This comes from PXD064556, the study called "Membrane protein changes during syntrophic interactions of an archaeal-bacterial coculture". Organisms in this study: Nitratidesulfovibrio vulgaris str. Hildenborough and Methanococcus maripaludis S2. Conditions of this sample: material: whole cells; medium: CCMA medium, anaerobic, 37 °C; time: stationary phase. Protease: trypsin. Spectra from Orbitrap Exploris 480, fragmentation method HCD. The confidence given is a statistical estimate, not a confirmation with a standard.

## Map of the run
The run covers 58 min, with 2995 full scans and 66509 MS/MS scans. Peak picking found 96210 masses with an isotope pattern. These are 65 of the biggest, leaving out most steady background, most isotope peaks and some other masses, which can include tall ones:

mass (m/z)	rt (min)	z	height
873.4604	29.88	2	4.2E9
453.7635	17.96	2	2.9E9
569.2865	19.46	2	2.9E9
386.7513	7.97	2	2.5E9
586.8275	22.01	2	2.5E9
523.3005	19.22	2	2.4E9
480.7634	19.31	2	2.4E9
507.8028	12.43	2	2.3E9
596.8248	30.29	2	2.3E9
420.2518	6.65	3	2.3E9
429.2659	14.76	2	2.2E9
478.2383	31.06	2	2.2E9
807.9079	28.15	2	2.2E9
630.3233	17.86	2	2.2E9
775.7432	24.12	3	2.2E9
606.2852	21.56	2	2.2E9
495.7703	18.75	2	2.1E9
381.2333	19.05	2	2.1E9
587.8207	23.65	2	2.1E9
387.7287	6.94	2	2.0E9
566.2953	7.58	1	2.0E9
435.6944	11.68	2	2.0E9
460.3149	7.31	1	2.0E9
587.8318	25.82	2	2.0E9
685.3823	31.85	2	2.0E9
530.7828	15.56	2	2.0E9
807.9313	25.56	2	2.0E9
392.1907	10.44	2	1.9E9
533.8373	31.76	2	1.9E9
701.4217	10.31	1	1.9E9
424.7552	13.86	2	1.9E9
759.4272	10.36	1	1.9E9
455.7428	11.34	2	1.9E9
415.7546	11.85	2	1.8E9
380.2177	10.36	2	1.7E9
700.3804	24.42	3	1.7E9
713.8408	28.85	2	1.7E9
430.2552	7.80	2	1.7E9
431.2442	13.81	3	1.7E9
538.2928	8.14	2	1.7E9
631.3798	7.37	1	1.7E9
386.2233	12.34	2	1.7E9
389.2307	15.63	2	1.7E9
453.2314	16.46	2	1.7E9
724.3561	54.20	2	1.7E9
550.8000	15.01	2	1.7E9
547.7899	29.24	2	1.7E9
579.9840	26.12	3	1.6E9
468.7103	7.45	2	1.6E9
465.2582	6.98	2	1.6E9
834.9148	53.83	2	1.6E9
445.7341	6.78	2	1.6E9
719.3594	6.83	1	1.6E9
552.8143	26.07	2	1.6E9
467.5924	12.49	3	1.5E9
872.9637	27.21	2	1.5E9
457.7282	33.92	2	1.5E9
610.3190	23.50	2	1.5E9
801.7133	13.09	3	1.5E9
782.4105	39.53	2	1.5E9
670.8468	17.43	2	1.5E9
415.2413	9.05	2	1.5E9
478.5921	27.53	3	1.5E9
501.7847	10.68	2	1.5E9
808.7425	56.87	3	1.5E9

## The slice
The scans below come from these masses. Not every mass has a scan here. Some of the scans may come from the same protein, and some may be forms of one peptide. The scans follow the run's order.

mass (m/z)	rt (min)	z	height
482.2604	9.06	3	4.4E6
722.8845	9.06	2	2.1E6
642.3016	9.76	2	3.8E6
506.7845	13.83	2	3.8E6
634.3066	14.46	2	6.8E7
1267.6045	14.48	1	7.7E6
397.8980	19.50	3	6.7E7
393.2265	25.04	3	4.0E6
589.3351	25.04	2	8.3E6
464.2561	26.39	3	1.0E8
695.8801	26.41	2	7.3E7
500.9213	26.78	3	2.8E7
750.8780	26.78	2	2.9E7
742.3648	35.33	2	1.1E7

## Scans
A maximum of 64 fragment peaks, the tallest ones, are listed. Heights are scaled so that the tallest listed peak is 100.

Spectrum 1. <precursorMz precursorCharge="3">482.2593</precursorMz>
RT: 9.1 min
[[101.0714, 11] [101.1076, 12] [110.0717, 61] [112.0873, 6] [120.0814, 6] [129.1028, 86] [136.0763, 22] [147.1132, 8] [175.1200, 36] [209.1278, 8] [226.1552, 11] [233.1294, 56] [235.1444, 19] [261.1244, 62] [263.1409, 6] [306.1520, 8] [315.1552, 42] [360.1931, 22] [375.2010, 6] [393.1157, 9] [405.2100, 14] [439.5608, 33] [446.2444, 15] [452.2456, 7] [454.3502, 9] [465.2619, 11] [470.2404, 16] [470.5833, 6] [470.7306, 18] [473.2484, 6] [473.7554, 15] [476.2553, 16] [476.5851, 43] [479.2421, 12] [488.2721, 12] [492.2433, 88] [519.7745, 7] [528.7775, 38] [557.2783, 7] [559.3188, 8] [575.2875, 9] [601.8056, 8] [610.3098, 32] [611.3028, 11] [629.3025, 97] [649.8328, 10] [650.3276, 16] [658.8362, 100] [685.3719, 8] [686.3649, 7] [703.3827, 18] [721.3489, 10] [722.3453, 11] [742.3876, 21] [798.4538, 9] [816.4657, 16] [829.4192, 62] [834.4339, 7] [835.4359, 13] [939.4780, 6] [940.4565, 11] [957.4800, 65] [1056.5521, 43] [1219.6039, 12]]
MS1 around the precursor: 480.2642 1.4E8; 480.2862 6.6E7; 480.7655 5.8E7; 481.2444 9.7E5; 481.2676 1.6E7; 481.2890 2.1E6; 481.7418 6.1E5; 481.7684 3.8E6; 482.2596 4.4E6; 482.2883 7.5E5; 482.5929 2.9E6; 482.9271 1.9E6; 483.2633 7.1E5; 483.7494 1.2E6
Fragment assignments: y(1)+ +R (175.1200); y(3)+ +TE (405.2100); y(4)+ +S (492.2433); y(5)+ +H (629.3025); y(5)++ (315.1552); y(6)+ +I (742.3876); y(7)+ +S (829.4192); y(8)+ +Q (957.4800); y(8)++ (479.2421); y(9)+ +V (1056.5521); y(9)++ (528.7775); y(10)+ +Y (1219.6039); y(10)++ (610.3098); y(11)++ +P (658.8362); y(11)+++ (439.5608); b(2)+ +KP (226.1552); b(6)+ (703.3827); b(7)+ +I (816.4657); y(5)-H2O++ (306.1520); y(8)-NH3+ (940.4565); y(8)-H2O++ (470.2404); y(8)-NH3++ (470.7306); y(9)-H2O++ (519.7745); y(11)-H2O++ (649.8328); y(11)-NH3++ (650.3276); b(2)-NH3+ (209.1278); b(6)-H2O+ (685.3719); b(7)-H2O+ (798.4538); a(1)+ (101.1076); parent-H2O+++ (476.2553); parent-NH3+++ (476.5851); PY-CO internal (233.1294); YV-CO internal (235.1444); PY internal (261.1244); YV internal (263.1409); PYV internal (360.1931); PYVQS internal (575.2875); imm(Q) (101.0714); imm(H) (110.0717); imm(R-NH3) (112.0873); imm(Y) (136.0763)
Top candidate: KPYVQSIHSTER 99%

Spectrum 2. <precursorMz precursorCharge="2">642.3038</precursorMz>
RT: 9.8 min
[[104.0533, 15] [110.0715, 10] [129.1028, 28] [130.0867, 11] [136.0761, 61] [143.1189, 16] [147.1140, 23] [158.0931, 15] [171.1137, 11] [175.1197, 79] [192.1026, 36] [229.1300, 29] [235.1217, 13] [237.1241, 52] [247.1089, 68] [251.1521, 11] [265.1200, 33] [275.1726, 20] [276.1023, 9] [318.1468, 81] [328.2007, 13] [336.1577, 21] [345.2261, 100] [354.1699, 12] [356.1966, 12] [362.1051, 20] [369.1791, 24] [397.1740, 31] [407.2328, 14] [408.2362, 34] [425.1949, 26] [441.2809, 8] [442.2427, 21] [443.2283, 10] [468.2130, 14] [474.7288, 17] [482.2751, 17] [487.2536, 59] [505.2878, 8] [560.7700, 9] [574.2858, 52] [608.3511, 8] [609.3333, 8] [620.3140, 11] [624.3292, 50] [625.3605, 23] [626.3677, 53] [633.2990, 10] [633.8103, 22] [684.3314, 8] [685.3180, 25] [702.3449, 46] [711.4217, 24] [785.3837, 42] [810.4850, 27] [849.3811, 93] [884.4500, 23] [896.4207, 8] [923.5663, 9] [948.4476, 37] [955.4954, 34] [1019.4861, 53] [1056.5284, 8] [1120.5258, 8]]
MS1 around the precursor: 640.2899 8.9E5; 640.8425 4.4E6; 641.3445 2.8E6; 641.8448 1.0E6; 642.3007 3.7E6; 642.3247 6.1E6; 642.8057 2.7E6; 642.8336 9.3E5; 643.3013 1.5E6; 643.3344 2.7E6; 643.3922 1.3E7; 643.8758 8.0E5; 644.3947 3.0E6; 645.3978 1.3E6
Fragment assignments: y(1)+ +K (147.1140); y(3)+ +GA (275.1726); y(5)+ +PD (487.2536); y(6)+ +S (574.2858); y(7)+ +Q (702.3449); y(8)+ +M[Oxidation] (849.3811); y(8)++ (425.1949); y(9)+ +V (948.4476); y(9)++ (474.7288); y(10)+ +A (1019.4861); y(11)+ +T (1120.5258); y(11)++ (560.7700); b(2)+ +YT (265.1200); b(3)+ +A (336.1577); y(1)-H2O+ (129.1028); y(1)-NH3+ (130.0867); y(7)-H2O+ (684.3314); y(7)-NH3+ (685.3180); y(8)-CH4SO+ (785.3837); y(9)-CH4SO+ (884.4500); y(10)-CH4SO+ (955.4954); b(2)-H2O+ (247.1089); b(3)-H2O+ (318.1468); a(2)+ (237.1241); parent-H2O++ (633.2990); AV-CO internal (143.1189); AV internal (171.1137); M[Oxidation]Q internal (276.1023); imm(M) (104.0533); imm(Y) (136.0761)
Top candidate: YTAVM[Oxidation]QSPDGAK 99%

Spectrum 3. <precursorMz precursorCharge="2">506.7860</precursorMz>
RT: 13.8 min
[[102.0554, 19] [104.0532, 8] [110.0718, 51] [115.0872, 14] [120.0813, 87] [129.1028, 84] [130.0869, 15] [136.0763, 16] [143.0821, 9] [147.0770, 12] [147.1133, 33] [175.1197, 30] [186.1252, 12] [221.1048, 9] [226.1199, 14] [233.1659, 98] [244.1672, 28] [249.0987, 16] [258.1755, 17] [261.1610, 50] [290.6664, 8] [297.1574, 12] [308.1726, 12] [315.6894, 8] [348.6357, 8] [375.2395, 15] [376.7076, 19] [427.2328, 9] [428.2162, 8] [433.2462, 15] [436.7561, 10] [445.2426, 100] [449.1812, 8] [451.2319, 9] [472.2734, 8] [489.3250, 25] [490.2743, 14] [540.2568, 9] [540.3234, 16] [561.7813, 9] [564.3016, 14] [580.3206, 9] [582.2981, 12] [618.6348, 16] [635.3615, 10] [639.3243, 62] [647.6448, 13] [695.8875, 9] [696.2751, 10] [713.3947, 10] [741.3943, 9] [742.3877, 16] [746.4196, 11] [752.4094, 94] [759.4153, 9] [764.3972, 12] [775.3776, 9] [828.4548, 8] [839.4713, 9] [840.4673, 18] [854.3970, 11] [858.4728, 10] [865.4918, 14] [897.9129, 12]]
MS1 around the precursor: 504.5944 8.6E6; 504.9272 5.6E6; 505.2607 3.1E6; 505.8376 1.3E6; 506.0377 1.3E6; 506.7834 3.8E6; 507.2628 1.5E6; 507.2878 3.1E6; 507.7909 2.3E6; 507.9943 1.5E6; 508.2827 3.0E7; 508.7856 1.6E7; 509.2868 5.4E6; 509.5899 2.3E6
Fragment assignments: y(1)+ +K (147.1133); y(4)+ +PNS (445.2426); y(5)+ +H (582.2981); y(6)+ +G (639.3243); y(7)+ +I (752.4094); y(7)++ (376.7076); y(8)+ +L (865.4918); y(8)++ (433.2462); b(2)+ +FL (261.1610); y(1)-H2O+ (129.1028); y(1)-NH3+ (130.0869); y(4)-H2O+ (427.2328); y(4)-NH3+ (428.2162); a(2)+ (233.1659); IGH internal (308.1726); imm(H) (110.0718); imm(F) (120.0813)
Top candidate: FLIGHPNSK 99%

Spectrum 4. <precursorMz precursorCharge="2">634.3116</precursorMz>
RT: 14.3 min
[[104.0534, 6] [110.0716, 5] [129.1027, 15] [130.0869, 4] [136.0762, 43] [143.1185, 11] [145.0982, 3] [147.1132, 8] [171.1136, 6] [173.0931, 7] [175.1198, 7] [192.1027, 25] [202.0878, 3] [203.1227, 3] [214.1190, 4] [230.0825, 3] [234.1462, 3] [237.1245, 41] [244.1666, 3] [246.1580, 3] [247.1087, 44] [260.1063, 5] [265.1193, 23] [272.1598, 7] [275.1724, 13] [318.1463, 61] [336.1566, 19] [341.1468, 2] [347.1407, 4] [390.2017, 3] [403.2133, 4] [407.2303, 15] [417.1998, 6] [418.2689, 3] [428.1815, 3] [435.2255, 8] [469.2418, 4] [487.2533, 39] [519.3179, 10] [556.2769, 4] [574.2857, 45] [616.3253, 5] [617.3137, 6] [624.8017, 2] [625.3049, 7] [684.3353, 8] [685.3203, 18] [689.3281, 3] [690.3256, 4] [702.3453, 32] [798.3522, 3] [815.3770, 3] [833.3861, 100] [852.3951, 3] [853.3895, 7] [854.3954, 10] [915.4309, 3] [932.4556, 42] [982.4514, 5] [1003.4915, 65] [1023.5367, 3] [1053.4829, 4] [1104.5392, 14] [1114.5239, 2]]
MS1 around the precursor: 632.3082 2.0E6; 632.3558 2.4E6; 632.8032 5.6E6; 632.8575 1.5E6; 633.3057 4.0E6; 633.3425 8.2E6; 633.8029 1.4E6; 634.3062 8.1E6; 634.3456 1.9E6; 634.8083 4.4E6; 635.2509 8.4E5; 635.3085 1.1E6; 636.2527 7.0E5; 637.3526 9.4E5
Compared with scan 2, the neutral mass is about 15.98 Da lighter. The peaks in common include scan 2's b(2)+, b(3)+, y(1)+, y(3)+, y(5)+, y(6)+ and y(7)+. Shifted by that mass, divided by the ion's charge: that scan's y(8)+ to 833.3861, y(8)++ to 417.1998, y(9)+ to 932.4556, y(10)+ to 1003.4915, y(11)+ to 1104.5392.
Fragment assignments: y(1)+ +K (147.1132); y(3)+ +GA (275.1724); y(4)+ +D (390.2017); y(5)+ +P (487.2533); y(6)+ +S (574.2857); y(7)+ +Q (702.3453); y(8)+ +M (833.3861); y(8)++ (417.1998); y(9)+ +V (932.4556); y(10)+ +A (1003.4915); y(11)+ +T (1104.5392); b(2)+ +YT (265.1193); b(3)+ +A (336.1566); b(4)+ +V (435.2255); y(1)-H2O+ (129.1027); y(1)-NH3+ (130.0869); y(5)-H2O+ (469.2418); y(6)-H2O+ (556.2769); y(7)-H2O+ (684.3353); y(7)-NH3+ (685.3203); y(8)-H2O+ (815.3770); y(9)-NH3+ (915.4309); b(2)-H2O+ (247.1087); b(3)-H2O+ (318.1463); a(2)+ (237.1245); a(4)+ (407.2303); parent-H2O++ (625.3049); AV-CO internal (143.1185); TA-CO internal (145.0982); AV internal (171.1136); TA internal (173.0931); MQ internal (260.1063); TAV internal (272.1598); PDGA internal (341.1468); MQS internal (347.1407); QSPD internal (428.1815); imm(M) (104.0534); imm(Y) (136.0762)
Top candidate: YTAVMQSPDGAK 90%

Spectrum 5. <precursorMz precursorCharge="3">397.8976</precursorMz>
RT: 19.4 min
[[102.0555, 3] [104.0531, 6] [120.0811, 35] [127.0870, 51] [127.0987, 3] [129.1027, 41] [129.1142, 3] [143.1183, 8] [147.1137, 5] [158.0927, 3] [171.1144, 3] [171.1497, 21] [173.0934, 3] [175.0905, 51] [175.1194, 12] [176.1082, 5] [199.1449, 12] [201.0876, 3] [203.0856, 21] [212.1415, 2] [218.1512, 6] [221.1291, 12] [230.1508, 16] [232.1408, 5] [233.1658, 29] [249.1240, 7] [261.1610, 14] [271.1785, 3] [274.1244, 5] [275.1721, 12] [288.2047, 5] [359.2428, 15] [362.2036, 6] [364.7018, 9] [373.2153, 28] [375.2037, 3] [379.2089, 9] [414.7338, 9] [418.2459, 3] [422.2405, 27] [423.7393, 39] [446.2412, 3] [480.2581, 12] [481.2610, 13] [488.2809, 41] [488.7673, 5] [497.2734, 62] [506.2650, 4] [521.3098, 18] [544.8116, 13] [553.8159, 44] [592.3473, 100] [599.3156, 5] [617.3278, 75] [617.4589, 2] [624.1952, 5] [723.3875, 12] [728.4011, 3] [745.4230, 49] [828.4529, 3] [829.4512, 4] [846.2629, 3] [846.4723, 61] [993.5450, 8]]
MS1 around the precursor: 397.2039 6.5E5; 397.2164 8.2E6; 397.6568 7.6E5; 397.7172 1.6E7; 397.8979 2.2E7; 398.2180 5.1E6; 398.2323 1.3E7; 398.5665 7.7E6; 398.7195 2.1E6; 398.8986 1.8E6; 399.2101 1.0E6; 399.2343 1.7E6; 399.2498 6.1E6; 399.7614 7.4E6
Fragment assignments: none
Top candidate: none found

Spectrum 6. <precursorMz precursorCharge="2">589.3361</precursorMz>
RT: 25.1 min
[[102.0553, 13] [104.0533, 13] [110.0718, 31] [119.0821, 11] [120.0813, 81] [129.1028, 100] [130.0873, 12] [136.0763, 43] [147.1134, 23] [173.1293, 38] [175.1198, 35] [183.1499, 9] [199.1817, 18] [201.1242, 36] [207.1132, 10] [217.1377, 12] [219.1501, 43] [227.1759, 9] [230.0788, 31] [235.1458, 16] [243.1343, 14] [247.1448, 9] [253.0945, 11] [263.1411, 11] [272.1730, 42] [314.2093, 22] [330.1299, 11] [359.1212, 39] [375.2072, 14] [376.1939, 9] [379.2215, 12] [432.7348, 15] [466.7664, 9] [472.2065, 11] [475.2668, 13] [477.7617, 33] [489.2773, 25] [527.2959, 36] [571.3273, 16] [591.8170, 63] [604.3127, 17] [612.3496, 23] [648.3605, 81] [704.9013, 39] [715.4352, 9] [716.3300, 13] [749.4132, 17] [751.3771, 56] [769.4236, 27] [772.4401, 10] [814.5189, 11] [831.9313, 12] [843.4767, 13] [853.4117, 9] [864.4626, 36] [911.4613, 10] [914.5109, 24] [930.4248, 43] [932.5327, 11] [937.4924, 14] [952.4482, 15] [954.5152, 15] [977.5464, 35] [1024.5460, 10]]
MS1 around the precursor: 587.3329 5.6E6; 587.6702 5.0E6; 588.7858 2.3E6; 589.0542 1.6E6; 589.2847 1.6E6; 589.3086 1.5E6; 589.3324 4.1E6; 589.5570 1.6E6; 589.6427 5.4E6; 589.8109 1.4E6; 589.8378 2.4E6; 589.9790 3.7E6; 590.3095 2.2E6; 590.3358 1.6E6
Fragment assignments: y(1)+ +R (175.1198); y(4)+ +KGD (475.2668); y(5)+ +E (604.3127); y(6)+ +F (751.3771); y(6)++ (376.1939); y(7)+ +L (864.4626); y(7)++ (432.7348); y(8)+ +L (977.5464); y(8)++ (489.2773); b(2)+ +SI (201.1242); b(3)+ +L (314.2093); a(2)+ (173.1293); imm(E) (102.0553); imm(F) (120.0813)
Top candidate: SILLFEKGDR 99%

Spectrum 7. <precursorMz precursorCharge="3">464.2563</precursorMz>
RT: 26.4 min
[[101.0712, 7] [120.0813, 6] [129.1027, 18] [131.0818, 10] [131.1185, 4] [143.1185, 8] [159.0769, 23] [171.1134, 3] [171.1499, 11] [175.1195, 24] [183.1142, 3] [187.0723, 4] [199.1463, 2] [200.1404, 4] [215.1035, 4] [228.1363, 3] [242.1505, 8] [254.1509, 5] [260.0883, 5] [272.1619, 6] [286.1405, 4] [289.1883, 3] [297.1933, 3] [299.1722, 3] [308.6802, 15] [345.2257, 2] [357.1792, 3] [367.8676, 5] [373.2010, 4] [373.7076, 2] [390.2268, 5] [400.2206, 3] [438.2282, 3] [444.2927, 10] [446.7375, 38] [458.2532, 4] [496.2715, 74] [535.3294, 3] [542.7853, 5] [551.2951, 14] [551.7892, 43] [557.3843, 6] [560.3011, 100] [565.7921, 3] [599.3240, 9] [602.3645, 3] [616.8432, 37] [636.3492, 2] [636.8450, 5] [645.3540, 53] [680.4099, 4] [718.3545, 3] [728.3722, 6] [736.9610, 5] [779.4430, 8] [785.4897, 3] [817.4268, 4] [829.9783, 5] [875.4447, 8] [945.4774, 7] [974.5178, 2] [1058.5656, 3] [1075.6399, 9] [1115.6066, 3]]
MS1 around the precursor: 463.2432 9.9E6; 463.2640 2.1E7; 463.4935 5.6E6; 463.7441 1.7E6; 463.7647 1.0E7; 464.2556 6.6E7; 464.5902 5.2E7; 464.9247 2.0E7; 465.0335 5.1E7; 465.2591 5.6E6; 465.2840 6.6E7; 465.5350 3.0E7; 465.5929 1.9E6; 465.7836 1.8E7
Fragment assignments: y(1)+ +R (175.1195); y(5)++ (308.6802); y(6)++ +E (373.2010); y(7)++ +F (446.7375); y(8)++ +V (496.2715); y(9)++ +Q (560.3011); y(10)++ +L (616.8432); y(11)++ +G (645.3540); b(2)+ +TG (159.0769); b(3)+ +L (272.1619); b(4)+ +Q (400.2206); y(5)-NH3+ (599.3240); y(6)-NH3+ (728.3722); y(7)-NH3+ (875.4447); y(7)-NH3++ (438.2282); y(8)-NH3+ (974.5178); y(9)-H2O++ (551.2951); y(9)-NH3++ (551.7892); y(11)-H2O++ (636.3492); y(11)-NH3++ (636.8450); b(3)-H2O+ (254.1509); a(2)+ (131.0818); parent-H2O+++ (458.2532); GL-CO internal (143.1185); GL internal (171.1134); EG internal (187.0723); QV-CO internal (200.1404); QV internal (228.1363); LQ internal (242.1505); GLQ internal (299.1722); imm(Q) (101.0712); imm(F) (120.0813)
Top candidate: TGLQVFEGRLDR 99%

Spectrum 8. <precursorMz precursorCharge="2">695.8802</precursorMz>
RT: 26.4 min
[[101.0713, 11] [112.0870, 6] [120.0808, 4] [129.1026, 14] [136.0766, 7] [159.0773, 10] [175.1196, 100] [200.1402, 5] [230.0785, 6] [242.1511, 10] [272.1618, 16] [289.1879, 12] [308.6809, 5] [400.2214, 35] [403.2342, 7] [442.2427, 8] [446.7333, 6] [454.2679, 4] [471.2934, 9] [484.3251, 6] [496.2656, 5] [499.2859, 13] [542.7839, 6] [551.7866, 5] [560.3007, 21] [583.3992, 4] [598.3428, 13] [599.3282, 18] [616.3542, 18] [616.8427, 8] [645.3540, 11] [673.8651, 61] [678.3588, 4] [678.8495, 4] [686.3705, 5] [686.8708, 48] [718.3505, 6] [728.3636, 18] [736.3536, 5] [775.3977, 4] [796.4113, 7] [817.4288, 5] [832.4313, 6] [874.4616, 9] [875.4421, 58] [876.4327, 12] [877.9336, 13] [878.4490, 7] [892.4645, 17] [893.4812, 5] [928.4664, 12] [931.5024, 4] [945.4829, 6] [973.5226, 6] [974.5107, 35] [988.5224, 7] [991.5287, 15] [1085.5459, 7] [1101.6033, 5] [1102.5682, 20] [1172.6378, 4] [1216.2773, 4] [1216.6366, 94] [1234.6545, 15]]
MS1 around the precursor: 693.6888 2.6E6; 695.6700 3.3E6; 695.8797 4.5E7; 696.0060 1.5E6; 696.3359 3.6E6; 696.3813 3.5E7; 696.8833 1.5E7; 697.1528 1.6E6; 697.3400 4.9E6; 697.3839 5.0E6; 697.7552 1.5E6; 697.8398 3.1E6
The same neutral mass as scan 7, in a different charge state and at about the same time. The peaks in common include that scan's b(3)+, b(4)+, y(1)+, y(7)++, y(8)++, y(9)++, y(10)++ and y(11)++.
Fragment assignments: y(1)+ +R (175.1196); y(3)+ +LD (403.2342); y(5)+ +GR (616.3542); y(7)+ +FE (892.4645); y(7)++ (446.7333); y(8)+ +V (991.5287); y(8)++ (496.2656); y(9)++ +Q (560.3007); y(10)++ +L (616.8427); y(11)++ +G (645.3540); b(2)+ +TG (159.0773); b(3)+ +L (272.1618); b(4)+ +Q (400.2214); b(5)+ +V (499.2859); b(7)+ +FE (775.3977); b(8)+ +G (832.4313); b(9)+ +R (988.5224); b(10)+ +L (1101.6033); b(11)+ +D (1216.6366); y(5)-H2O+ (598.3428); y(5)-NH3+ (599.3282); y(6)-NH3+ (728.3636); y(7)-H2O+ (874.4616); y(7)-NH3+ (875.4421); y(8)-H2O+ (973.5226); y(8)-NH3+ (974.5107); y(9)-NH3+ (1102.5682); y(9)-NH3++ (551.7866); b(10)-NH3++ (542.7839); a(5)+ (471.2934); parent-H2O++ (686.8708); LQ internal (242.1511); GRLD internal (442.2427); imm(Q) (101.0713); imm(R-NH3) (112.0870); imm(F) (120.0808)
Top candidate: TGLQVFEGRLDR 99%

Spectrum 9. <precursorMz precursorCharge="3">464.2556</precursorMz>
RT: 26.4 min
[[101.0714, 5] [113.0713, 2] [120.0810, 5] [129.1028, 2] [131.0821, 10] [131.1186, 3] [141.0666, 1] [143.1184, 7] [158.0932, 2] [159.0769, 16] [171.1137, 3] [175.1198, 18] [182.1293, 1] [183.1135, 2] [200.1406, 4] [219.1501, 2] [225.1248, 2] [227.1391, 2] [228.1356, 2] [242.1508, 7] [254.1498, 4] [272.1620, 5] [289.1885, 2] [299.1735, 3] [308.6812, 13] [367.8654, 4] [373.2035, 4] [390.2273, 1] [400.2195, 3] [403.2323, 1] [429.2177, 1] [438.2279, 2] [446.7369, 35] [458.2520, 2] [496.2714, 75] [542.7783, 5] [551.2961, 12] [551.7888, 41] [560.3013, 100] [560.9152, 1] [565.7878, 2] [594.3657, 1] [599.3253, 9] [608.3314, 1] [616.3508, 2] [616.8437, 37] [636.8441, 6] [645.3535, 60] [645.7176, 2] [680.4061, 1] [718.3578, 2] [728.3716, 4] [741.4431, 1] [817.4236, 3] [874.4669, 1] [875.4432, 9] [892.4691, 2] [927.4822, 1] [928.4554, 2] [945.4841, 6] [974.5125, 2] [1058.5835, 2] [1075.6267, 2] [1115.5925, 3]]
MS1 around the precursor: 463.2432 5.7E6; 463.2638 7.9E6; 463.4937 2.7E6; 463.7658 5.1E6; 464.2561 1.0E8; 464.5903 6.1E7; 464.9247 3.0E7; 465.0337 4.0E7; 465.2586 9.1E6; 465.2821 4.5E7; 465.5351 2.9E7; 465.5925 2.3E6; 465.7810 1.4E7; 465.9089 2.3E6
The same neutral mass as scan 8, in a different charge state and at about the same time. Recurring here: that scan's y(3)+, y(5)+, y(7)+, y(7)++, y(8)++, y(9)++, y(10)++ and y(11)++.
Fragment assignments: y(1)+ +R (175.1198); y(3)+ +LD (403.2323); y(5)+ +GR (616.3508); y(5)++ (308.6812); y(6)++ +E (373.2035); y(7)+ +F (892.4691); y(7)++ (446.7369); y(8)++ +V (496.2714); y(9)++ +Q (560.3013); y(10)++ +L (616.8437); y(11)++ +G (645.3535); b(2)+ +TG (159.0769); b(3)+ +L (272.1620); b(4)+ +Q (400.2195); y(1)-NH3+ (158.0932); y(5)-NH3+ (599.3253); y(6)-NH3+ (728.3716); y(7)-NH3+ (875.4432); y(7)-NH3++ (438.2279); y(8)-NH3+ (974.5125); y(9)-NH3++ (551.7888); y(10)-NH3++ (608.3314); y(11)-NH3++ (636.8441); b(2)-H2O+ (141.0666); b(3)-H2O+ (254.1498); a(2)+ (131.0821); parent-H2O+++ (458.2520); GL-CO internal (143.1184); GL internal (171.1137); QV-CO internal (200.1406); QV internal (228.1356); LQ internal (242.1508); GLQ internal (299.1735); imm(Q) (101.0714); imm(F) (120.0810)
Top candidate: TGLQVFEGRLDR 99%

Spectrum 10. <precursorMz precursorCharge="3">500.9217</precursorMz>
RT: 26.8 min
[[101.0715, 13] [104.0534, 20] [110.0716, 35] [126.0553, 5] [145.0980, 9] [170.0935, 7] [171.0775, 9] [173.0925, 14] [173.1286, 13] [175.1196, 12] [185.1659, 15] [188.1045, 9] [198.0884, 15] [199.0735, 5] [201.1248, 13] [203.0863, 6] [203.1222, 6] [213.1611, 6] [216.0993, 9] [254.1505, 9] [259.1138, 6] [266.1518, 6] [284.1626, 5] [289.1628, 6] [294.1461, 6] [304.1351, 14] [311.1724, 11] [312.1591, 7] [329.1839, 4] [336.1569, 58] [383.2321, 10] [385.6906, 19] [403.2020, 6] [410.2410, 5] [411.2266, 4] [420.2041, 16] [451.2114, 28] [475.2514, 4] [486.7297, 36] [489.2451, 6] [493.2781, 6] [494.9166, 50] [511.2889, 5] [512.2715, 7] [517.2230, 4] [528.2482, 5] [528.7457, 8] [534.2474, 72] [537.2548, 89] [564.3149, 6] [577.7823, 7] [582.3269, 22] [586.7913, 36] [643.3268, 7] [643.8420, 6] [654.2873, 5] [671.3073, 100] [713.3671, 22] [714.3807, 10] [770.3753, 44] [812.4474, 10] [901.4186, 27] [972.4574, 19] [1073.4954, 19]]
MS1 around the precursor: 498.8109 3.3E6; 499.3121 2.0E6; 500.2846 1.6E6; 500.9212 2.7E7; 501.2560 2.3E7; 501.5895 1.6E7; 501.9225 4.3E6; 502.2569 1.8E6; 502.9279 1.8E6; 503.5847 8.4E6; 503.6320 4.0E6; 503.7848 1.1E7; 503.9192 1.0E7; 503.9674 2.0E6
Fragment assignments: y(1)+ +R (175.1196); y(2)+ +N (289.1628); y(3)+ +M (420.2041); y(4)+ +N (534.2474); y(5)+ +H (671.3073); y(5)++ (336.1569); y(6)+ +V (770.3753); y(6)++ (385.6906); y(7)+ +M (901.4186); y(7)++ (451.2114); y(8)+ +A (972.4574); y(8)++ (486.7297); y(9)+ +T (1073.4954); y(9)++ (537.2548); y(10)++ +V (586.7913); y(11)++ +L (643.3268); b(2)+ +QS (216.0993); b(3)+ +L (329.1839); y(4)-NH3+ (517.2230); y(4)-NH3++ (259.1138); y(5)-NH3+ (654.2873); y(9)-H2O++ (528.2482); y(9)-NH3++ (528.7457); y(10)-H2O++ (577.7823); b(2)-H2O+ (198.0884); b(2)-NH3+ (199.0735); b(3)-H2O+ (311.1724); b(3)-NH3+ (312.1591); b(4)-H2O+ (410.2410); b(4)-NH3+ (411.2266); b(5)-H2O+ (511.2889); b(5)-NH3+ (512.2715); b(6)-H2O+ (582.3269); b(7)-H2O+ (713.3671); b(9)-H2O++ (475.2514); a(1)+ (101.0715); a(2)+ (188.1045); parent-H2O+++ (494.9166); TA-CO internal (145.0980); TA internal (173.0925); SL-CO internal (173.1286); LV-CO internal (185.1659); SL internal (201.1248); AM internal (203.0863); LV internal (213.1611); TAM internal (304.1351); VTAM internal (403.2020); imm(M) (104.0534); imm(H) (110.0716)
Top candidate: QSLVTAMVHNMNR 99%

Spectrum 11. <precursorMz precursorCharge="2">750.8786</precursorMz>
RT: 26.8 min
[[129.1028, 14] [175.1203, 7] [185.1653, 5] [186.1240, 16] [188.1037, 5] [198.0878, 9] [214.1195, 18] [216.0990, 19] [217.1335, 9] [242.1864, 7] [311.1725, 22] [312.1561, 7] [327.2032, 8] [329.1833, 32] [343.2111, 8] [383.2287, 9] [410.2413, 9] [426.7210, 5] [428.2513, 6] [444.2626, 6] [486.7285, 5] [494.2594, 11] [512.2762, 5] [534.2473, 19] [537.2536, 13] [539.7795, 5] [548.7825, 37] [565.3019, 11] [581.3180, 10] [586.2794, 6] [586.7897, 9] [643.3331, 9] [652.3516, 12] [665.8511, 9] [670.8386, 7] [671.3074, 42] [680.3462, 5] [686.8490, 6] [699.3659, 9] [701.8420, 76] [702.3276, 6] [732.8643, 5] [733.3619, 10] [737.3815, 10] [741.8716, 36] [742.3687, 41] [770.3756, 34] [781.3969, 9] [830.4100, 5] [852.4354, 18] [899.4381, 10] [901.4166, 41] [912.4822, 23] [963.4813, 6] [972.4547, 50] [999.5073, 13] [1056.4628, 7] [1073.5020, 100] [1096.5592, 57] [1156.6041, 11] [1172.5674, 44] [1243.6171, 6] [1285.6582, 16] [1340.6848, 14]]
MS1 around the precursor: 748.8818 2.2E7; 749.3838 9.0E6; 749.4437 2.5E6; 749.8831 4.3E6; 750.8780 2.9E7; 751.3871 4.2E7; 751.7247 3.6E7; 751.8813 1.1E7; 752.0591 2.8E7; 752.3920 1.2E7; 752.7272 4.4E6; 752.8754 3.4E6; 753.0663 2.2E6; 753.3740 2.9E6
Same neutral mass as scan 10, at another charge and at about the same time. Recurring here: scan 10's y(6)+, y(7)+, y(8)+, y(8)++, y(9)+, y(9)++, y(10)++ and y(11)++.
Fragment assignments: y(1)+ +R (175.1203); y(4)+ +NMN (534.2473); y(5)+ +H (671.3074); y(6)+ +V (770.3756); y(7)+ +M (901.4166); y(8)+ +A (972.4547); y(8)++ (486.7285); y(9)+ +T (1073.5020); y(9)++ (537.2536); y(10)+ +V (1172.5674); y(10)++ (586.7897); y(11)+ +L (1285.6582); y(11)++ (643.3331); y(12)++ +S (686.8490); b(2)+ +QS (216.0990); b(3)+ +L (329.1833); b(4)+ +V (428.2513); b(2)-H2O+ (198.0878); b(3)-H2O+ (311.1725); b(3)-NH3+ (312.1561); b(4)-H2O+ (410.2413); b(5)-NH3+ (512.2762); a(2)+ (188.1037); parent-H2O++ (741.8716); parent-NH3++ (742.3687)
Top candidate: QSLVTAMVHNMNR 99%
Likely also present: NVLKGPSTDPFPFAEAHTPAR (3+), giving b(2)+ (214.1195); b(3)+ (327.2032); y(3)+ (343.2111); y(5)+ (581.3180); y(6)+ (652.3516); y(7)+ (781.3969); y(8)+ (852.4354); b(9)+ (912.4822); y(9)+ (999.5073); y(10)+ (1096.5592); b(11)+ (1156.6041); y(12)+ (1340.6848)

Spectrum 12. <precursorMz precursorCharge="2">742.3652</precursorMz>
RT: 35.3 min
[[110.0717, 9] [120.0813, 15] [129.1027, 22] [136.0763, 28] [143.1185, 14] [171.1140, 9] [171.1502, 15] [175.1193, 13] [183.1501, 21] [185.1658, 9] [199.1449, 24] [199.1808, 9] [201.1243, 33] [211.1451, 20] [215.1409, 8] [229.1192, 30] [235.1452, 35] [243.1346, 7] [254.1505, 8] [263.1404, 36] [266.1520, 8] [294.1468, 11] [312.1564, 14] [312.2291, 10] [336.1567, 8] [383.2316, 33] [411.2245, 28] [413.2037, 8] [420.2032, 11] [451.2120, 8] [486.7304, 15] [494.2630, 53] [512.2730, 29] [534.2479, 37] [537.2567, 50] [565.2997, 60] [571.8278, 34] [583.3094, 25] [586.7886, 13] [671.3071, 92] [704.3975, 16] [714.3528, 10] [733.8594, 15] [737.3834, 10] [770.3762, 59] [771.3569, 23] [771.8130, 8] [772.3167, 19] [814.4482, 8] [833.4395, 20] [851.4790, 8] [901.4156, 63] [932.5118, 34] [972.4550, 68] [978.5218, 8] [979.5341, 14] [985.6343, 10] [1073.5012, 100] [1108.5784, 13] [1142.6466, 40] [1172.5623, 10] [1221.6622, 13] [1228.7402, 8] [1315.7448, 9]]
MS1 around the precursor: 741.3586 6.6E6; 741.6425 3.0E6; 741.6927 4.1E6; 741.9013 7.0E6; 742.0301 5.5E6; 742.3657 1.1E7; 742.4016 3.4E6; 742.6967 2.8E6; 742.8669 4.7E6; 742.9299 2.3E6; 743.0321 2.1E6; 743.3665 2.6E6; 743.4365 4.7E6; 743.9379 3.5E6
Against scan 11, the neutral mass is about 17.03 Da lighter. The peaks in common include that scan's y(6)+, y(7)+, y(8)+, y(8)++, y(9)+, y(9)++, y(10)+ and y(10)++. Moved by the same mass: scan 11's b(3)+ to 312.1564, b(4)+ to 411.2245.
Fragment assignments: y(1)+ +R (175.1193); y(3)+ +MN (420.2032); y(4)+ +N (534.2479); y(5)+ +H (671.3071); y(6)+ +V (770.3762); y(7)+ +M (901.4156); y(7)++ (451.2120); y(8)+ +A (972.4550); y(8)++ (486.7304); y(9)+ +T (1073.5012); y(9)++ (537.2567); y(10)+ +V (1172.5623); y(10)++ (586.7886); b(3)+ +[Gln->pyro-Glu]-QSL (312.1564); b(4)+ +V (411.2245); b(5)+ +T (512.2730); b(6)+ +A (583.3094); b(7)+ +M (714.3528); b(3)-H2O+ (294.1468); b(5)-H2O+ (494.2630); b(6)-H2O+ (565.2997); a(4)+ (383.2316); SL internal (201.1243); imm(H) (110.0717)
Top candidate: [Gln->pyro-Glu]-QSLVTAMVHNMNR 99%
Likely also present: DLLPIVEGSVVNTK (2+), giving b(2)+ (229.1192); y(7)+ (704.3975); y(8)+ (833.4395); y(9)+ (932.5118); y(11)+ (1142.6466)

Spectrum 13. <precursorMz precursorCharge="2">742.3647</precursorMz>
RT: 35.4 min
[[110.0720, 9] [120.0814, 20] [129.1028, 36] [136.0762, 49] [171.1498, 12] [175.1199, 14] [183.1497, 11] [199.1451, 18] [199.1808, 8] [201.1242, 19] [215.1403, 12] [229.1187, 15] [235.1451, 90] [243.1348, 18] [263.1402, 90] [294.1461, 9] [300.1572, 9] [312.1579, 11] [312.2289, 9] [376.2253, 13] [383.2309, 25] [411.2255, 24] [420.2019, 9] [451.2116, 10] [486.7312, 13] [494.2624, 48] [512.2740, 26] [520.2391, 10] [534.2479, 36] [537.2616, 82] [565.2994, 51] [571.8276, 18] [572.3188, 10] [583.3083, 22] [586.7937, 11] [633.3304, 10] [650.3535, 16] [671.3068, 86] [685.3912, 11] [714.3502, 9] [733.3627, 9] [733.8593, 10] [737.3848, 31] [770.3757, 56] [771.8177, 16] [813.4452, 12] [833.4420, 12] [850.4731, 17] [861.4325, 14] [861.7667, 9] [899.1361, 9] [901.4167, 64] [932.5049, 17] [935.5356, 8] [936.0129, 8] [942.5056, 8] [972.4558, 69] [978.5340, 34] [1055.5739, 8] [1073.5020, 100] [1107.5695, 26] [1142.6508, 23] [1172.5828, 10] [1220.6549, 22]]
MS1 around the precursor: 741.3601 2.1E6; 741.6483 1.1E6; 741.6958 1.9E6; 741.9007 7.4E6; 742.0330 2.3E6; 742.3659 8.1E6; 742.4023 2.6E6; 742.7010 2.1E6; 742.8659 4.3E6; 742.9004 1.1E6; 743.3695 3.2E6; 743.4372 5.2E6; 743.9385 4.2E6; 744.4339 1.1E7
Same precursor as scan 12 and at about the same time. Recurring here: that scan's y(5)+, y(6)+, y(7)+, y(7)++, y(8)+, y(8)++, y(9)+ and y(10)++.
Fragment assignments: y(1)+ +R (175.1199); y(3)+ +MN (420.2019); y(4)+ +N (534.2479); y(5)+ +H (671.3068); y(6)+ +V (770.3757); y(7)+ +M (901.4167); y(7)++ (451.2116); y(8)+ +A (972.4558); y(8)++ (486.7312); y(9)+ +T (1073.5020); y(10)++ +V (586.7937); b(3)+ +[Gln->pyro-Glu]-QSL (312.1579); b(4)+ +V (411.2255); b(5)+ +T (512.2740); b(6)+ +A (583.3083); b(7)+ +M (714.3502); b(3)-H2O+ (294.1461); b(5)-H2O+ (494.2624); b(6)-H2O+ (565.2994); a(4)+ (383.2309); parent-H2O++ (733.3627); SL internal (201.1242); imm(H) (110.0720); parent-H2O++ isotope (733.8593)
Top candidate: [Gln->pyro-Glu]-QSLVTAMVHNMNR 99%
Likely also present: YVIEGALSIKDQF (2+), giving b(2)+ (263.1402); b(3)+ (376.2253); b(6)+ (633.3304); y(5)+ (650.3535); y(6)+ (737.3848); b(8)+ (833.4420); y(7)+ (850.4731); y(9)+ (978.5340); y(10)+ (1107.5695); y(11)+ (1220.6549)

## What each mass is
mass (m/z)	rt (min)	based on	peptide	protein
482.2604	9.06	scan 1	KPYVQSIHSTER	Glycosyl transferase, group 1 (Q6LXQ6)
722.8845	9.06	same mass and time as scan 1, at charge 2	KPYVQSIHSTER	Glycosyl transferase, group 1 (Q6LXQ6)
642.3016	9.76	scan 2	YTAVM[Oxidation]QSPDGAK	Lipoprotein, putative (Q725S2)
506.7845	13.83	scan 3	FLIGHPNSK	Glycosyl transferase, group 1 (Q6LXQ6)
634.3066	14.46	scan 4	YTAVMQSPDGAK	Lipoprotein, putative (Q725S2)
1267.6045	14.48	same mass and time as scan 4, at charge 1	YTAVMQSPDGAK	Lipoprotein, putative (Q725S2)
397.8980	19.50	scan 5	no label	-
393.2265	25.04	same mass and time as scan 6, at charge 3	SILLFEKGDR	Lipoprotein, putative (Q725S2)
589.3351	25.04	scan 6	SILLFEKGDR	Lipoprotein, putative (Q725S2)
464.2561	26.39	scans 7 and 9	TGLQVFEGRLDR	Lipoprotein, putative (Q725S2)
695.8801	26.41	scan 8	TGLQVFEGRLDR	Lipoprotein, putative (Q725S2)
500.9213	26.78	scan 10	QSLVTAMVHNMNR	Lipoprotein, putative (Q725S2)
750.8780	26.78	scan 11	QSLVTAMVHNMNR	Lipoprotein, putative (Q725S2)
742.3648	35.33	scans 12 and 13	[Gln->pyro-Glu]-QSLVTAMVHNMNR	Lipoprotein, putative (Q725S2)

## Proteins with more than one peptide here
- Scans 1 and 3: 2 peptides of Glycosyl transferase, group 1 (MMP1293, Q6LXQ6, Methanococcus maripaludis). These scans cover residues 113-124 and 233-241 of its 391 residues.
- Scans 2, 4, 6, 7, 8, 9, 10, 11, 12 and 13: 4 peptides of Lipoprotein, putative (DVU_3352, Q725S2, Nitratidesulfovibrio vulgaris). These scans cover residues 62-98 and 112-121 of its 189 residues.